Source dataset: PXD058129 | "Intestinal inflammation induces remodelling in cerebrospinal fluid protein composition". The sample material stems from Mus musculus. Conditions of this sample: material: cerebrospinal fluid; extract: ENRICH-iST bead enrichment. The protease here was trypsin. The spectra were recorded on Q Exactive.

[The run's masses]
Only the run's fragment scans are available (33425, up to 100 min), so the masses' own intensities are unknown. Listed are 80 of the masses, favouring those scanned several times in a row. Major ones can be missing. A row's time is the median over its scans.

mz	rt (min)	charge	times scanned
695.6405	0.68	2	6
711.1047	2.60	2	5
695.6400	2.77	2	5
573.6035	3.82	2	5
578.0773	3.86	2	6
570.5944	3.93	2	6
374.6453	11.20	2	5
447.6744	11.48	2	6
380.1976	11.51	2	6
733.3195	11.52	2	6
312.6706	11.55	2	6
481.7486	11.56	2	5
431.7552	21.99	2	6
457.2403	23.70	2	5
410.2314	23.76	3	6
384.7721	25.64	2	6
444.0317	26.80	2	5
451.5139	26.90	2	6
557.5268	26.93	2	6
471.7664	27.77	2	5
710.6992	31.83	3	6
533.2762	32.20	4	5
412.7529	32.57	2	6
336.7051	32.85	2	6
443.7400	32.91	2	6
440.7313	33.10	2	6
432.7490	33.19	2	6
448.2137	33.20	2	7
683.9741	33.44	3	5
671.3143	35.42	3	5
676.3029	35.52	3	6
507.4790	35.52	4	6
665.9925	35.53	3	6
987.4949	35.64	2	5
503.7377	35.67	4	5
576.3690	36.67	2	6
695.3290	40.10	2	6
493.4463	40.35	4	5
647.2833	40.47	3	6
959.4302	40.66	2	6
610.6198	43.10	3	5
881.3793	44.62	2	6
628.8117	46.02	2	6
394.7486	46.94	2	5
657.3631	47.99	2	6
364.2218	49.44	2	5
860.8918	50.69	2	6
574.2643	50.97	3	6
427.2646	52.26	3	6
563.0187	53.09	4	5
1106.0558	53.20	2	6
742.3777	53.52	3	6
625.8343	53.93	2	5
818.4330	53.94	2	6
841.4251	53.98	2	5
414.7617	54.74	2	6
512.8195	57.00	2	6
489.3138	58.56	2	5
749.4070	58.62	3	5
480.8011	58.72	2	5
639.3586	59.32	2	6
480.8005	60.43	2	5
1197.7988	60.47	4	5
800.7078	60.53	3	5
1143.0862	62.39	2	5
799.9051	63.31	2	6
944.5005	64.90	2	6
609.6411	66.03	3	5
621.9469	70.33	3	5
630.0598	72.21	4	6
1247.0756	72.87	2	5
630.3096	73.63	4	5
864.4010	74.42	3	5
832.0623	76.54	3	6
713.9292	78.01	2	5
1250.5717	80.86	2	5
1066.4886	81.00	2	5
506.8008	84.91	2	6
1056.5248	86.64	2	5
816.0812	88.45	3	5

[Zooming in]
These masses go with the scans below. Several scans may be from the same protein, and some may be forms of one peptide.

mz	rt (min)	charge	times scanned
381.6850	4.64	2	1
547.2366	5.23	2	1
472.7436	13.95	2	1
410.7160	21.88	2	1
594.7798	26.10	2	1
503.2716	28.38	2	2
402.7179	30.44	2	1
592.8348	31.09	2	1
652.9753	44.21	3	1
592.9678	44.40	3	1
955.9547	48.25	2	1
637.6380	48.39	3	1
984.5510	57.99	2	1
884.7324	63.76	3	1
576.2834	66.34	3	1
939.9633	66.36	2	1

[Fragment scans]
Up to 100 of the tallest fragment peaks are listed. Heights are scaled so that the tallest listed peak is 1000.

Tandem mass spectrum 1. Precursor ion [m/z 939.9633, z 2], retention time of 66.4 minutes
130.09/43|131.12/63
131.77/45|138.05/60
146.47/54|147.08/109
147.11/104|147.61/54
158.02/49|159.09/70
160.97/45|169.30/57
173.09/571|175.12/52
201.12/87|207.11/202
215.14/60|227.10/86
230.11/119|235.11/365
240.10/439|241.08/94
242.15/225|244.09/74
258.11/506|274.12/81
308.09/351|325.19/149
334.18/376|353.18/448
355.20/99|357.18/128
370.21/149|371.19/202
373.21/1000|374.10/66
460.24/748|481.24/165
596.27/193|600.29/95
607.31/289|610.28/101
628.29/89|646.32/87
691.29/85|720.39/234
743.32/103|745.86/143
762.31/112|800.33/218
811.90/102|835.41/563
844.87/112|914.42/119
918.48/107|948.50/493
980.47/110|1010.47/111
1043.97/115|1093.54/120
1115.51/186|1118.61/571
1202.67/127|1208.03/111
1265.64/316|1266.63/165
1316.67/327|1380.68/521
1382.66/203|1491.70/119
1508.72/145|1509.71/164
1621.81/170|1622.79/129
Assignments: y1 at 147.11, y3 at 373.21, y4 at 460.24, y5 at 607.31, y6 at 720.39, y7 at 835.41, y8 at 948.50, y10 at 1118.61, y11 at 1265.64, y12 at 1380.68, y13 at 1508.72, y14 at 1621.81, b2 at 258.11, b3 at 371.19, y1-NH3 at 130.09, y3-H2O at 355.20, y12-CH4SO at 1316.67, y13-NH3 at 1491.70, y13-H2O^2 at 745.86, b2-H2O at 240.10, b2-NH3 at 241.08, b3-H2O at 353.18, b4-H2O at 481.24, b5-H2O at 596.27, b7-H2O at 800.33, a2 at 230.11, FS-CO internal at 207.11, PE internal at 227.10, FS internal at 235.11, QL internal at 242.15, QD internal at 244.09, LQD internal at 357.18, QLQ internal at 370.21
Candidate: EQLQDM(+15.99)GLIDLFSPEK (very strong, 99%)
Protein: Antithrombin-III (Serpinc1, P32261)

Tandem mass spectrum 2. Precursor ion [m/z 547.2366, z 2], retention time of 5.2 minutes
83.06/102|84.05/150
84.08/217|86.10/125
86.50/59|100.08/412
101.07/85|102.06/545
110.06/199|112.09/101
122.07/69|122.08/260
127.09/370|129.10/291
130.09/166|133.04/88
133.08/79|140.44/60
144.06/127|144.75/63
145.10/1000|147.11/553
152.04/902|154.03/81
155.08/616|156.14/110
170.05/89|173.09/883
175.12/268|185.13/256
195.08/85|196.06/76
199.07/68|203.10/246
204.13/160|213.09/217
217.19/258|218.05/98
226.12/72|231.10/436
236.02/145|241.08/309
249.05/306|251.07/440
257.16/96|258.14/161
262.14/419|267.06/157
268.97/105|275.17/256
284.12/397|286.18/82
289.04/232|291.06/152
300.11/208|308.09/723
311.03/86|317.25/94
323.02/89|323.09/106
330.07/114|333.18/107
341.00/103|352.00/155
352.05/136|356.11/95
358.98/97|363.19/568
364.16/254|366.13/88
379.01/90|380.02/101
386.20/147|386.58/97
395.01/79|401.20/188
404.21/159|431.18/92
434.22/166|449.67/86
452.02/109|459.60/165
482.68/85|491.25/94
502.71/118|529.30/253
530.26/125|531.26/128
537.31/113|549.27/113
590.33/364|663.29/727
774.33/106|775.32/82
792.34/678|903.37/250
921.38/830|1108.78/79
Assignments: y1 at 147.11, y2 at 275.17, y3 at 404.21, y4 at 491.25, y6 at 663.29, y7 at 792.34, y8 at 921.38, b2 at 173.09, b4 at 431.18, y1-H2O at 129.10, y1-NH3 at 130.09, y2-H2O at 257.16, y2-NH3 at 258.14, y3-H2O at 386.20, y5-H2O at 530.26, y7-H2O at 774.33, y8-H2O at 903.37, y9-H2O^2 at 502.71, b2-H2O at 155.08, b3-H2O at 284.12, a2 at 145.10, immonium E-H2O at 84.05, immonium K-NH3 at 84.08, immonium Q at 101.07, immonium E at 102.06
Candidate: ATEEDGSEQK (very strong, 99%)
Protein: Antithrombin-III (Serpinc1, P32261)

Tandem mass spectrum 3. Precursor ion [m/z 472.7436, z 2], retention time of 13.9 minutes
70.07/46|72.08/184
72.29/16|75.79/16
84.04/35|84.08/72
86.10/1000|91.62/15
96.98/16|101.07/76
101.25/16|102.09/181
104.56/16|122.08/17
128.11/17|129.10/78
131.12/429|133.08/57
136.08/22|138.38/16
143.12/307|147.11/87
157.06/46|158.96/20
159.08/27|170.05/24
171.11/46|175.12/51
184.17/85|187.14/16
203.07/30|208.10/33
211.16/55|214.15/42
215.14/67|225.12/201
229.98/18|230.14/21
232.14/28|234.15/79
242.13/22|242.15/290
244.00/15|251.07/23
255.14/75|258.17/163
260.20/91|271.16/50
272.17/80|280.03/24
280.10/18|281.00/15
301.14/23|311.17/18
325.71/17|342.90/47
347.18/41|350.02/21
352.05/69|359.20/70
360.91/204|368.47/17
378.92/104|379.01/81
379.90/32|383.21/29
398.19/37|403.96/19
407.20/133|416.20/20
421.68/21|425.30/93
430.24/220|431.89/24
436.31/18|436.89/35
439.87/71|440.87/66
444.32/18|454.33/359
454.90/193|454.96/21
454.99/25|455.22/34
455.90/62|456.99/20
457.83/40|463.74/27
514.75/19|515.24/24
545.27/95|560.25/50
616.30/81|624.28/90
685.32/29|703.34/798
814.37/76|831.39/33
Assignments: y1 at 175.12, y2 at 272.17, y3 at 359.20, y4 at 430.24, y5 at 545.27, y6 at 616.30, y7 at 703.34, y8 at 831.39, y8^2 at 416.20, b2 at 242.15, b5 at 515.24, y2-NH3 at 255.14, y7-H2O at 685.32, y8-NH3 at 814.37, y8-H2O^2 at 407.20, b2-NH3 at 225.12, b3-H2O at 311.17, a2 at 214.15, parent-H2O^2 at 463.74, SA internal at 159.08, immonium P at 70.07, immonium Q-NH3 at 84.04, immonium L/I at 86.10, immonium Q at 101.07
Candidate: LQSADASPR (very strong, 99%)
Protein: Neuroendocrine secretory protein 55 (Gnas, Q9Z0F1)

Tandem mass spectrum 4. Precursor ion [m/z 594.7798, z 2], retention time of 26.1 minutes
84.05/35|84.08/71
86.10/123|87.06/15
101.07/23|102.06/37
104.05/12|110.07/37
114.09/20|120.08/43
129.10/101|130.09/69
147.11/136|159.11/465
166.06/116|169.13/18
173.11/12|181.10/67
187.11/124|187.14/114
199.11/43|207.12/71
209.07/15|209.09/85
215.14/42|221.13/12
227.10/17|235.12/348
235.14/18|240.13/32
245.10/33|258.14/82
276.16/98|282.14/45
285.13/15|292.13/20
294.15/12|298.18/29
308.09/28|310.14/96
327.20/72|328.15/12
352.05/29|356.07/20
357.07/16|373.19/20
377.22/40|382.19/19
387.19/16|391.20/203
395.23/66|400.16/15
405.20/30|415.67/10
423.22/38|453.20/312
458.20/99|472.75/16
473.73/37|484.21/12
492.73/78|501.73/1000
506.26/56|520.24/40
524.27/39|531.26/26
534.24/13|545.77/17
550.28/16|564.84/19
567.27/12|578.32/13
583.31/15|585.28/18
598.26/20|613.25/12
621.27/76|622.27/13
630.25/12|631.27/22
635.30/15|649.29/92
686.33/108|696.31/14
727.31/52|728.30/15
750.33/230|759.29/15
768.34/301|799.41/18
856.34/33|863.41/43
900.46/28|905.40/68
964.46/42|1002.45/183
Assignments: y1 at 147.11, y2 at 276.16, y3 at 405.20, y4 at 534.24, y5 at 621.27, y6 at 768.34, y7 at 905.40, y7^2 at 453.20, y8 at 1002.45, y8^2 at 501.73, b2 at 187.11, y1-H2O at 129.10, y1-NH3 at 130.09, y2-H2O at 258.14, y3-H2O at 387.19, y6-H2O at 750.33, y8-H2O^2 at 492.73, b5-H2O at 550.28, a2 at 159.11, PH-CO internal at 207.12, PH internal at 235.12, HF internal at 285.13, PHF internal at 382.19, PHFSE internal at 598.26, immonium E-H2O at 84.05, immonium K-NH3 at 84.08, immonium E at 102.06, immonium H at 110.07, immonium F at 120.08
Candidate: SVPHFSEEEK (very strong, 99%)
Protein: Neuroendocrine protein 7B2 (Scg5, P12961)

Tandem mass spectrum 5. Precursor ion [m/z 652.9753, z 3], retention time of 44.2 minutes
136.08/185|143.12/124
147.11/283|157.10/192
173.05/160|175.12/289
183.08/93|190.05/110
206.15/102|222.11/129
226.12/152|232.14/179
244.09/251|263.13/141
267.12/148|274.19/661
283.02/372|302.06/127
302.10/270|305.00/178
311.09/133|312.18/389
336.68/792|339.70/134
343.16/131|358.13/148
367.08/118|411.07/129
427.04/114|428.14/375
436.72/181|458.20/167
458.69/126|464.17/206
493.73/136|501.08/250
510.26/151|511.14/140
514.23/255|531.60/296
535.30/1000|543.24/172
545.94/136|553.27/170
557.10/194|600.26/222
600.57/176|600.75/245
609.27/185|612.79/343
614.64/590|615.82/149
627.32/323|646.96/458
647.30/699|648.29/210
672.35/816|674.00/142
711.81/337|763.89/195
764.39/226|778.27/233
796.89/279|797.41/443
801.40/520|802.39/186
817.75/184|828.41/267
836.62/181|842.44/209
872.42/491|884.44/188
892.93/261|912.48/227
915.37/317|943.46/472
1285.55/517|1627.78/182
Assignments: y1 at 175.12, y2 at 274.19, y5 at 535.30, y6 at 672.35, y6^2 at 336.68, y7 at 801.40, y8 at 872.42, y8^2 at 436.72, y9 at 943.46, y14^2 at 763.89, y15^2 at 828.41, y16^2 at 892.93, b2 at 173.05, b3 at 302.10, b8 at 915.37, b8^2 at 458.20, b10^2 at 543.24, b12 at 1285.55, b13^2 at 711.81, parent-H2O^3 at 646.96, parent-NH3^3 at 647.30, GV internal at 157.10, y14^2 iso1 at 764.39
Candidate: DGEEEARQVAAEHGFGVR (very strong, 99%)
Protein: Neuroendocrine convertase 2 (Pcsk2, P21661)

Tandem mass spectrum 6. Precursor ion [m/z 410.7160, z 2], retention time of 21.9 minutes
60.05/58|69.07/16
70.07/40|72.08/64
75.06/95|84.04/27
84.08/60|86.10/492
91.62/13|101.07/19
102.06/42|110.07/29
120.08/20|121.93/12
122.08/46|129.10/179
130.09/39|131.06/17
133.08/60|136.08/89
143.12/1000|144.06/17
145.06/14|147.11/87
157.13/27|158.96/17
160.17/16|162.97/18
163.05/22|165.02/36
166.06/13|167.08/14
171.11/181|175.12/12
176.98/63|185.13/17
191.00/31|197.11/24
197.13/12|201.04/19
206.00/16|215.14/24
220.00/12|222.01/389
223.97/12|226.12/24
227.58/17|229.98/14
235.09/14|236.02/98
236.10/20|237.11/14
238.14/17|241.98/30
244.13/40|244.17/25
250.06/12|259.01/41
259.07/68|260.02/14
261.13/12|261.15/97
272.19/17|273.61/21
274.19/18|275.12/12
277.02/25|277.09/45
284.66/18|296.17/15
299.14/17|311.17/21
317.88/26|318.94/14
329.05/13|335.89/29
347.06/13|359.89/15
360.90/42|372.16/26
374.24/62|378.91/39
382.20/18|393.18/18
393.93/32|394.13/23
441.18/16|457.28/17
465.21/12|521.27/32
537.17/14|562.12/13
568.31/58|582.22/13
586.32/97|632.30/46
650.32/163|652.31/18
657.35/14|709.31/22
Assignments: y1 at 147.11, y2 at 261.15, y3 at 374.24, y4 at 521.27, y5 at 650.32, y6^2 at 382.20, b2 at 171.11, y1-H2O at 129.10, y1-NH3 at 130.09, y2-NH3 at 244.13, y4-CH4SO at 457.28, y5-CH4SO at 586.32, y5-H2O at 632.30, a2 at 143.12, EM(+15.99)-H2O internal at 259.07, EM(+15.99) internal at 277.09, immonium E-H2O at 84.04, immonium K-NH3 at 84.08, immonium L/I at 86.10, immonium E at 102.06
Candidate: GIEM(+15.99)LNK (very strong, 99%)
Protein: Inter-alpha-trypsin inhibitor heavy chain H3 (Itih3, Q61704)

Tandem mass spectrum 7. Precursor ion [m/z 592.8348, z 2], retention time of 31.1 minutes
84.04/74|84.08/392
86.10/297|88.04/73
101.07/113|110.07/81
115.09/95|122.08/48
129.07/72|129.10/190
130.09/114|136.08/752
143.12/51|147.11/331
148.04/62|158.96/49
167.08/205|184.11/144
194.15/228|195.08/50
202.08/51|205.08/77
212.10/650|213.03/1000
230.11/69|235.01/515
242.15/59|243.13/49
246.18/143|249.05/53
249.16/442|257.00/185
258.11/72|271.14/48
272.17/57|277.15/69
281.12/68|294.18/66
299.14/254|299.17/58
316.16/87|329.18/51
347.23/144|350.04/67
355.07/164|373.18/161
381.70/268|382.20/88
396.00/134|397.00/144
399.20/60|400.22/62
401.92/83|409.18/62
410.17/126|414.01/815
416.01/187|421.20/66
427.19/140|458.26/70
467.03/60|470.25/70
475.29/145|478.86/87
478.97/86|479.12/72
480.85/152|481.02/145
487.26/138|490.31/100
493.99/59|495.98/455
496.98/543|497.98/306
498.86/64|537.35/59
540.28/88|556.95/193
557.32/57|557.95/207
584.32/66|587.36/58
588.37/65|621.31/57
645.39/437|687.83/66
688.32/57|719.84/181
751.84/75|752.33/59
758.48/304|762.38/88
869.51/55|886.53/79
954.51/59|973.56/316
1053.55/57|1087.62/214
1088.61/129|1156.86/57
Assignments: y1 at 147.11, y2 at 246.18, y3 at 347.23, y4 at 475.29, y5 at 588.37, y6 at 645.39, y7 at 758.48, y8 at 886.53, y9 at 973.56, y10 at 1087.62, b2 at 212.10, b3 at 299.14, b4 at 427.19, b5 at 540.28, y1-H2O at 129.10, y1-NH3 at 130.09, y4-NH3 at 458.26, y8-NH3 at 869.51, b2-NH3 at 195.08, b3-H2O at 281.12, b4-H2O at 409.18, b4-NH3 at 410.17, a2 at 184.11, a3 at 271.14, a4 at 399.20, parent-NH3^2 at 584.32, SQL internal at 329.18, GIQT internal at 400.22, immonium Q-NH3 at 84.04, immonium K-NH3 at 84.08, immonium L/I at 86.10, immonium Q at 101.07
Candidate: PNSQLGIQTVK (very strong, 99%)
Protein: Complement factor I (Cfi, Q61129)

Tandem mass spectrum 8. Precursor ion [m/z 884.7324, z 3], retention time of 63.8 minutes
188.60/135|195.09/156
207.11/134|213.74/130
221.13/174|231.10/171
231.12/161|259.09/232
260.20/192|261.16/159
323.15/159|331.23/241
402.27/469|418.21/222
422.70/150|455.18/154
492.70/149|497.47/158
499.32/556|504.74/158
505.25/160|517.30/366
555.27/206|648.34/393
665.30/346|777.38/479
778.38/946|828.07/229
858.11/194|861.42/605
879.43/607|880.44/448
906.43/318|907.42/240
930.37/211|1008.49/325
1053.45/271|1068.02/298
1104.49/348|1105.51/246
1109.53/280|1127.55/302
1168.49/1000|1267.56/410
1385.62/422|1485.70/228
Assignments: y2 at 260.20, y3 at 331.23, y4 at 402.27, y5 at 517.30, y6 at 648.34, y7 at 777.38, y8 at 906.43, y9 at 1053.45, y10 at 1168.49, y11 at 1267.56, b2 at 195.09, b4 at 323.15, b7 at 665.30, b8 at 778.38, b9 at 879.43, b11 at 1127.55, b13 at 1385.62, y10-CH4SO at 1104.49, b9-H2O at 861.42, b10-H2O at 1008.49, b10-H2O^2 at 504.74, b10-NH3^2 at 505.25, b11-H2O at 1109.53, b11-H2O^2 at 555.27, TE internal at 231.10, EE internal at 259.09
Candidate: GHGALNDLTFTEEVDM(+15.99)EEMDAALK (very strong, 99%)
Protein: Inter-alpha-trypsin inhibitor heavy chain H3 (Itih3, Q61704)

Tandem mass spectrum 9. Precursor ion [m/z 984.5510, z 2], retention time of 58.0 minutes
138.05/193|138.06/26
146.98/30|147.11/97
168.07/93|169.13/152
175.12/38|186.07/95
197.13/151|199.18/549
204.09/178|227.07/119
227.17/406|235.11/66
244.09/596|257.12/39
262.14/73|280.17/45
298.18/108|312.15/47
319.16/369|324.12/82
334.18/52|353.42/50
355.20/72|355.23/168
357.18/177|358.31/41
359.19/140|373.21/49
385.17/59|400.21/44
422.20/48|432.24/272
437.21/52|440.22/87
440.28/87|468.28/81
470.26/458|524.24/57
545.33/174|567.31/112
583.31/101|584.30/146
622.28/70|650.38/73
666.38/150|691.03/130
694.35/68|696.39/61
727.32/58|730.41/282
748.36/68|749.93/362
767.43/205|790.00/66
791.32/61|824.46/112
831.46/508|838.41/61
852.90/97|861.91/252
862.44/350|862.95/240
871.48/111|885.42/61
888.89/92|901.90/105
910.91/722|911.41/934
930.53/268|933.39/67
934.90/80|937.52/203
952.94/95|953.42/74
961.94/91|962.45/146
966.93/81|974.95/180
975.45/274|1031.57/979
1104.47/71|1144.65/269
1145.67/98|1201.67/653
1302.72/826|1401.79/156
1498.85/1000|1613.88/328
Assignments: y1 at 147.11, y2 at 262.14, y3 at 319.16, y4 at 432.24, y5 at 545.33, y7 at 730.41, y8 at 831.46, y9 at 930.53, y10 at 1031.57, y11 at 1144.65, y12 at 1201.67, y13 at 1302.72, y14 at 1401.79, y15 at 1498.85, y15^2 at 749.93, y16 at 1613.88, y17^2 at 871.48, b2 at 227.17, b3 at 355.23, b4 at 470.26, b5 at 567.31, b6 at 666.38, b7 at 767.43, b8 at 824.46, b9 at 937.52, y17-NH3^2 at 862.95, a2 at 199.18, PV-CO internal at 169.13, PV internal at 197.13, QD internal at 244.09, PVT-H2O internal at 280.17, PVT internal at 298.18, DPV internal at 312.15, PVTG internal at 355.20, IQD internal at 357.18, TVTG internal at 359.19, TGIT internal at 373.21, QDPV internal at 440.22, PVTGI internal at 468.28
Candidate: LIQDPVTGITVTGQIIGDK (very strong, 99%)
Protein: Inter-alpha-trypsin inhibitor heavy chain H3 (Itih3, Q61704)

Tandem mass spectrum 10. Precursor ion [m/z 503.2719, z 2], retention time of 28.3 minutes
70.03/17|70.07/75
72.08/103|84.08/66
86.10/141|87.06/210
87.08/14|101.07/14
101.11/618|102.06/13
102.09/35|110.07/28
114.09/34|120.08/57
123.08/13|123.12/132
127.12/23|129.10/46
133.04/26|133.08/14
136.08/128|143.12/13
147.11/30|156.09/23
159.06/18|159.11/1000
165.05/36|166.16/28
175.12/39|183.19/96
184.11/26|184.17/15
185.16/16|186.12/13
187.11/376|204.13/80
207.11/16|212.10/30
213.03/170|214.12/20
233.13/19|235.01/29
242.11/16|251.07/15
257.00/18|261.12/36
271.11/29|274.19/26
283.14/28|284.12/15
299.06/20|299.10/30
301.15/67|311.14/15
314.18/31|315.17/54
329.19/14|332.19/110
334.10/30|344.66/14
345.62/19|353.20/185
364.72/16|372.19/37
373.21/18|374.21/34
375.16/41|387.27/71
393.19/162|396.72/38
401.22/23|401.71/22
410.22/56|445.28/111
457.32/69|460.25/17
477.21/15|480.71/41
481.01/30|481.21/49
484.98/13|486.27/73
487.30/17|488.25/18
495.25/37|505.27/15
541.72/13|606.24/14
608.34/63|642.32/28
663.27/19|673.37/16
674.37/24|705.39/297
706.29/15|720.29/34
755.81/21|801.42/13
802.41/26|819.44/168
Assignments: y1 at 147.11, y2 at 204.13, y3 at 332.19, y4 at 445.28, y5 at 608.34, y6 at 705.39, y6^2 at 353.20, y7 at 819.44, y7^2 at 410.22, b2 at 187.11, b3 at 301.15, b7 at 802.41, y1-H2O at 129.10, y2-H2O at 186.12, y3-H2O at 314.18, y3-NH3 at 315.17, y7-NH3^2 at 401.71, b3-NH3 at 284.12, a2 at 159.11, NP-CO internal at 184.11, NP internal at 212.10, VN internal at 214.12, PY-CO internal at 233.13, PY internal at 261.12, PYL internal at 374.21, NPY internal at 375.16, NPYL internal at 488.25, immonium P at 70.07, immonium V at 72.08, immonium K-NH3 at 84.08, immonium L/I at 86.10, immonium N at 87.06, immonium Q at 101.07, immonium K at 101.11, immonium Y at 136.08
Candidate: SVNPYLQGK (very strong, 99%)
Protein: Neuroendocrine protein 7B2 (Scg5, P12961)

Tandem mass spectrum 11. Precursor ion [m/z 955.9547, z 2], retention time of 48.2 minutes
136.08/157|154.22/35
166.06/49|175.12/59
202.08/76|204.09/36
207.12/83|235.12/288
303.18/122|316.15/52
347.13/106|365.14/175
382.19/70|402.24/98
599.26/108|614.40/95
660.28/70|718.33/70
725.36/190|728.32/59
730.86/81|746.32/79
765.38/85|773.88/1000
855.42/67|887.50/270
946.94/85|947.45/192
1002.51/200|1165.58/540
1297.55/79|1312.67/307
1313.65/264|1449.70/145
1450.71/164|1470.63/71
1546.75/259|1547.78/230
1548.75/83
Assignments: y1 at 175.12, y3 at 303.18, y4 at 402.24, y6 at 614.40, y9 at 887.50, y10 at 1002.51, y11 at 1165.58, y12 at 1312.67, y13 at 1449.70, y13^2 at 725.36, y14 at 1546.75, y14^2 at 773.88, y15^2 at 855.42, b2 at 202.08, b3 at 365.14, b5 at 599.26, b6 at 746.32, y14-NH3^2 at 765.38, b3-H2O at 347.13, b6-H2O at 728.32, a6 at 718.33, parent-H2O^2 at 946.94, parent-NH3^2 at 947.45, PH-CO internal at 207.12, PH internal at 235.12, PHFYD internal at 660.28, immonium Y at 136.08, y13 iso1 at 1450.71
Candidate: NSYPHFYDGSEIVVAGR (very strong, 99%)
Protein: Inter-alpha-trypsin inhibitor heavy chain H3 (Itih3, Q61704)

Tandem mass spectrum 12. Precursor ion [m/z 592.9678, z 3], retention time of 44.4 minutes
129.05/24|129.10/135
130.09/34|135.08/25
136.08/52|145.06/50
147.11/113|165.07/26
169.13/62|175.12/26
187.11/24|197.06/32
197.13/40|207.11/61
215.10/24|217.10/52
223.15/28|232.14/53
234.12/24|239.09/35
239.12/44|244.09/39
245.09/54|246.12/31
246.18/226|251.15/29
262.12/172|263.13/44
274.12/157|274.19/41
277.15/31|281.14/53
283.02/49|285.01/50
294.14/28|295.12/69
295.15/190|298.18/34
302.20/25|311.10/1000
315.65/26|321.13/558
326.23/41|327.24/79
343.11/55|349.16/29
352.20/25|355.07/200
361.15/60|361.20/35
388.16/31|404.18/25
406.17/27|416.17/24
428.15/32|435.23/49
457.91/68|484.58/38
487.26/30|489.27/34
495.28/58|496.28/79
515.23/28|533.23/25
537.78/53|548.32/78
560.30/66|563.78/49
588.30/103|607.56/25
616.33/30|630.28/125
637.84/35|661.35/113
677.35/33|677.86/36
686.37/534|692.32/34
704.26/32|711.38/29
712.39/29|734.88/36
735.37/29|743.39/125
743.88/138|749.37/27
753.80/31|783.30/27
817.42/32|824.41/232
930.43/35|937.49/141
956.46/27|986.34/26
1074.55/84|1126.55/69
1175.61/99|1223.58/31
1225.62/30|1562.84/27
Assignments: y1 at 147.11, y2 at 246.18, y3 at 361.20, y4 at 489.27, y5 at 560.30, y6 at 661.35, y7 at 824.41, y8 at 937.49, y9 at 1074.55, y9^2 at 537.78, y10 at 1175.61, y10^2 at 588.30, y11^2 at 637.84, y12^2 at 686.37, y13^2 at 743.39, b2 at 145.06, b4 at 406.17, y1-H2O at 129.10, y1-NH3 at 130.09, y12-H2O^2 at 677.35, y12-NH3^2 at 677.86, y13-NH3^2 at 734.88, b3-H2O at 274.12, b4-H2O at 388.16, PVT internal at 298.18, THI internal at 352.20, PVTH internal at 435.23, PVTHI internal at 548.32, PVTHIY internal at 711.38, immonium Y at 136.08
Candidate: GSFNPVTHIYTAQDVK (very strong, 99%)
Protein: Beta-hexosaminidase subunit alpha (Hexa, P29416)

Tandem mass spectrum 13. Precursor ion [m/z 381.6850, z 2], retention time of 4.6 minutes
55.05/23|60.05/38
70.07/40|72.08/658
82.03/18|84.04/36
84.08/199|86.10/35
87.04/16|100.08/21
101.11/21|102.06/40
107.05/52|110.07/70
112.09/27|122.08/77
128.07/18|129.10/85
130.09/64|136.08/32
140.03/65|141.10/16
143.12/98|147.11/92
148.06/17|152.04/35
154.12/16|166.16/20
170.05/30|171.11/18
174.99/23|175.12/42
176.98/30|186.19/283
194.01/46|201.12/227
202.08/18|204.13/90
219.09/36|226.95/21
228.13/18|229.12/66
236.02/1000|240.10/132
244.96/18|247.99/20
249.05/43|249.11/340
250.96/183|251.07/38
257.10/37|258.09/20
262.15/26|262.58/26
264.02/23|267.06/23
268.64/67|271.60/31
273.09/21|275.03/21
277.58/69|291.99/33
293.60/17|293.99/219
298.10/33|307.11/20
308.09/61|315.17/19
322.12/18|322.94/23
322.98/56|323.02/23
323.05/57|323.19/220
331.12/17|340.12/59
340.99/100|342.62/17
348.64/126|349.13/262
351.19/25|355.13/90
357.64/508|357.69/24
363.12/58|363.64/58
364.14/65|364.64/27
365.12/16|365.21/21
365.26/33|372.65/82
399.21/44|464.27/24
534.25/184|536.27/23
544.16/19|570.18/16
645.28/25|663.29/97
Assignments: y1 at 147.11, y2 at 204.13, y5 at 534.25, y6 at 663.29, b2 at 229.12, y1-H2O at 129.10, y1-NH3 at 130.09, y3-H2O at 315.17, y6-H2O at 645.28, a2 at 201.12, immonium S at 60.05, immonium V at 72.08, immonium E-H2O at 84.04, immonium K-NH3 at 84.08, immonium K at 101.11, immonium E at 102.06
Candidate: VESNEGK (moderate, 80%)
Protein: Complement component C8 beta chain (C8b, Q8BH35), if the peptide is right

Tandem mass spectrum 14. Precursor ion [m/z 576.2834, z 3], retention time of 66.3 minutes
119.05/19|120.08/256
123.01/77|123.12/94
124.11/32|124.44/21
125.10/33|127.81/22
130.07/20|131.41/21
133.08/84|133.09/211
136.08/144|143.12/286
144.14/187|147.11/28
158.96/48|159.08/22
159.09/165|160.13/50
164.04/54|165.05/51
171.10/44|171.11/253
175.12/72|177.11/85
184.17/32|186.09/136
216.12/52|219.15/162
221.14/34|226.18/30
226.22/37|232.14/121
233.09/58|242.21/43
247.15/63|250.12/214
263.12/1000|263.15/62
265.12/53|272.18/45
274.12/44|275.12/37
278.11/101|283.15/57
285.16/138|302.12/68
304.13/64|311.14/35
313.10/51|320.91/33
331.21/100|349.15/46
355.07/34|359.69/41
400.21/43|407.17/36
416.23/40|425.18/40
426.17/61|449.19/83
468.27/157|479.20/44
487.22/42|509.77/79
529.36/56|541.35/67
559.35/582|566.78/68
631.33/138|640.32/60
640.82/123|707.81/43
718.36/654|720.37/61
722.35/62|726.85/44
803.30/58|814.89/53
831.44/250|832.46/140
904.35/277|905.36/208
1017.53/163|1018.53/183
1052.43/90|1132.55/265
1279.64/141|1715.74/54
Assignments: y1 at 175.12, y2 at 232.14, y3 at 331.21, y4 at 468.27, y5 at 631.33, y6 at 718.36, y6^2 at 359.69, y7 at 831.44, y7^2 at 416.23, y8 at 1017.53, y9 at 1132.55, y9^2 at 566.78, y10 at 1279.64, y10^2 at 640.32, b2 at 171.11, b3 at 285.16, a2 at 143.12, ANY internal at 349.15, NYF internal at 425.18, YFD internal at 426.17, FDW internal at 449.19, immonium F at 120.08, immonium Y at 136.08, immonium W at 159.09, y8 iso1 at 1018.53
Candidate: VANYFDWISYHVGR (very strong, 99%)
Protein: Complement factor I (Cfi, Q61129)

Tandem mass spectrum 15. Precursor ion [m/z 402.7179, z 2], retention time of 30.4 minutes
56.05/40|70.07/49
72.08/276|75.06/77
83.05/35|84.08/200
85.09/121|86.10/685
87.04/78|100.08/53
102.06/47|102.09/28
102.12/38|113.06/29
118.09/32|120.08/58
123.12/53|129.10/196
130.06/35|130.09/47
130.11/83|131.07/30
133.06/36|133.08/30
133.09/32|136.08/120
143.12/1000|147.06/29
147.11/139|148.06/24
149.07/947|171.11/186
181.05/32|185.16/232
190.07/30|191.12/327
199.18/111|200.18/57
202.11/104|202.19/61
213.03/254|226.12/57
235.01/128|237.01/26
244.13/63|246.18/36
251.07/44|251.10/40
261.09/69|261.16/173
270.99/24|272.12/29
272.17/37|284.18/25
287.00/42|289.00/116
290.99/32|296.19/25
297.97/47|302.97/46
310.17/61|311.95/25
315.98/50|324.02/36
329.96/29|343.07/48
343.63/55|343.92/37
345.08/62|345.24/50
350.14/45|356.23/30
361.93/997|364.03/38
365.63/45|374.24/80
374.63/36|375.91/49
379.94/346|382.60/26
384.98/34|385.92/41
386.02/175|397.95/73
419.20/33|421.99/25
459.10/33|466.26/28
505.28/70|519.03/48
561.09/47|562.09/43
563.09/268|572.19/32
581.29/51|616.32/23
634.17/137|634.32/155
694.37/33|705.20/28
Against scan 6, the neutral mass is about 16.00 Da lighter. The peaks in common include that scan's b2, y1, y2 and y3. Moved by the same mass: scan 6's y4 to 505.28, y5 to 634.32.
Assignments: y1 at 147.11, y2 at 261.16, y3 at 374.24, y4 at 505.28, y5 at 634.32, b2 at 171.11, y1-H2O at 129.10, y1-NH3 at 130.09, y2-NH3 at 244.13, y3-H2O at 356.23, y5-H2O at 616.32, a2 at 143.12, immonium K-NH3 at 84.08, immonium L/I at 86.10, immonium E at 102.06
Candidate: GIEMLNK (very strong, 98%)
Protein: Inter-alpha-trypsin inhibitor heavy chain H3 (Itih3, Q61704)

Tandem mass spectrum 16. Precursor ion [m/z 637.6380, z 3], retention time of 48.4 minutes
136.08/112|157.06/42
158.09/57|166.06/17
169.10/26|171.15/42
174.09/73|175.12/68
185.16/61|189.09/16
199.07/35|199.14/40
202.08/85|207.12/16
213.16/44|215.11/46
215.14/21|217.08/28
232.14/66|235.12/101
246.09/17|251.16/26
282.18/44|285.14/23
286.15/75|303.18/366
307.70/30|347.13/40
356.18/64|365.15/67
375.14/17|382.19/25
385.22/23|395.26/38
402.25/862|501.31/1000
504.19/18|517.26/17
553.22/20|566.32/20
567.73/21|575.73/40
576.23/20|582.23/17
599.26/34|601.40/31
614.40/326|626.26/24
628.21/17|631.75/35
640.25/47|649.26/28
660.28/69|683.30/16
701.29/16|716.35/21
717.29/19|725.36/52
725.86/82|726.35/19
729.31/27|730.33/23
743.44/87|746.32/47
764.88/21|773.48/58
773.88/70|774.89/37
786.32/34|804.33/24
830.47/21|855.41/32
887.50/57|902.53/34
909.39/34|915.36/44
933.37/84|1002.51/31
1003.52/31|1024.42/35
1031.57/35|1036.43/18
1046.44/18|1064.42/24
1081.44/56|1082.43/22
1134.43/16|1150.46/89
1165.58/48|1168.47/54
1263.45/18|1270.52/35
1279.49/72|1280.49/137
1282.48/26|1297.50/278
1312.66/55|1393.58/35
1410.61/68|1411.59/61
Same neutral mass as scan 11, at another charge and at about the same time. Shared peaks include scan 11's y6, y9, y10, y11, y12, y13^2, y14^2 and y15^2.
Assignments: y1 at 175.12, y2 at 232.14, y3 at 303.18, y4 at 402.25, y5 at 501.31, y5^2 at 251.16, y6 at 614.40, y6^2 at 307.70, y7 at 743.44, y8 at 830.47, y9 at 887.50, y10 at 1002.51, y11 at 1165.58, y12 at 1312.66, y13^2 at 725.36, y14^2 at 773.88, y15^2 at 855.41, b2 at 202.08, b3 at 365.15, b5 at 599.26, b6 at 746.32, b7 at 909.39, b8 at 1024.42, b9 at 1081.44, b10 at 1168.47, b11 at 1297.50, b11^2 at 649.26, b12 at 1410.61, y1-NH3 at 158.09, y2-NH3 at 215.11, y3-NH3 at 286.15, y4-NH3 at 385.22, y13-H2O^2 at 716.35, y14-H2O^2 at 764.88, b3-H2O at 347.13, b5-NH3 at 582.23, b8-NH3^2 at 504.19, b9-NH3 at 1064.42, b10-H2O at 1150.46, b10-H2O^2 at 575.73, b10-NH3^2 at 576.23, b11-H2O at 1279.49, b11-NH3 at 1280.49, b11-H2O^2 at 640.25, b12-NH3 at 1393.58, a2 at 174.09, VV-CO internal at 171.15, IV-CO internal at 185.16, SE-CO internal at 189.09, SE-H2O internal at 199.07, VV internal at 199.14, PH-CO internal at 207.12, IV internal at 213.16, SE internal at 217.08, PH internal at 235.12, HF internal at 285.14, PHF internal at 382.19, PHFYD internal at 660.28, immonium Y at 136.08, y13^2 iso1 at 725.86, y10 iso1 at 1003.52
Candidate: NSYPHFYDGSEIVVAGR (very strong, 99%)
Protein: Inter-alpha-trypsin inhibitor heavy chain H3 (Itih3, Q61704)

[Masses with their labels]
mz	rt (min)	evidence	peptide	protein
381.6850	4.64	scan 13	VESNEGK (uncertain)	C8b, if the peptide is right
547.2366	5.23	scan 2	ATEEDGSEQK	Serpinc1
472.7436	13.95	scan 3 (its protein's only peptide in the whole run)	LQSADASPR	Gnas (rests on one peptide)
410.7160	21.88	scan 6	GIEM(+15.99)LNK	Itih3
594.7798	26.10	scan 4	SVPHFSEEEK	Scg5
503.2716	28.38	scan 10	SVNPYLQGK	Scg5
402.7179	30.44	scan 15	GIEMLNK	Itih3
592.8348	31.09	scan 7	PNSQLGIQTVK	Cfi
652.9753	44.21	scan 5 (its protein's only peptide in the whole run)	DGEEEARQVAAEHGFGVR	Pcsk2 (rests on one peptide)
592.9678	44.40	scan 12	GSFNPVTHIYTAQDVK	Hexa
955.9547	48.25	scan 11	NSYPHFYDGSEIVVAGR	Itih3
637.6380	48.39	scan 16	NSYPHFYDGSEIVVAGR	Itih3
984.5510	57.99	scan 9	LIQDPVTGITVTGQIIGDK	Itih3
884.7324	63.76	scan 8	GHGALNDLTFTEEVDM(+15.99)EEMDAALK	Itih3
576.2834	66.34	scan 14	VANYFDWISYHVGR	Cfi
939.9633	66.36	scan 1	EQLQDM(+15.99)GLIDLFSPEK	Serpinc1

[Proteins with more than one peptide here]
- Scans 1 and 2: 2 peptides of Antithrombin-III (Serpinc1, P32261). These scans cover residues 63-72 and 366-381 of its 465 residues.
- Scans 4 and 10: 2 peptides of Neuroendocrine protein 7B2 (Scg5, P12961). These scans cover residues 182-190 and 200-209 of its 212 residues.
- Scans 6, 8, 9, 11, 15 and 16: 4 peptides of Inter-alpha-trypsin inhibitor heavy chain H3 (Itih3, Q61704). These scans cover residues 369-375, 490-506, 521-544 and 677-695 of its 889 residues.
- Scans 7 and 14: 2 peptides of Complement factor I (Cfi, Q61129). These scans cover residues 423-433 and 582-595 of its 603 residues.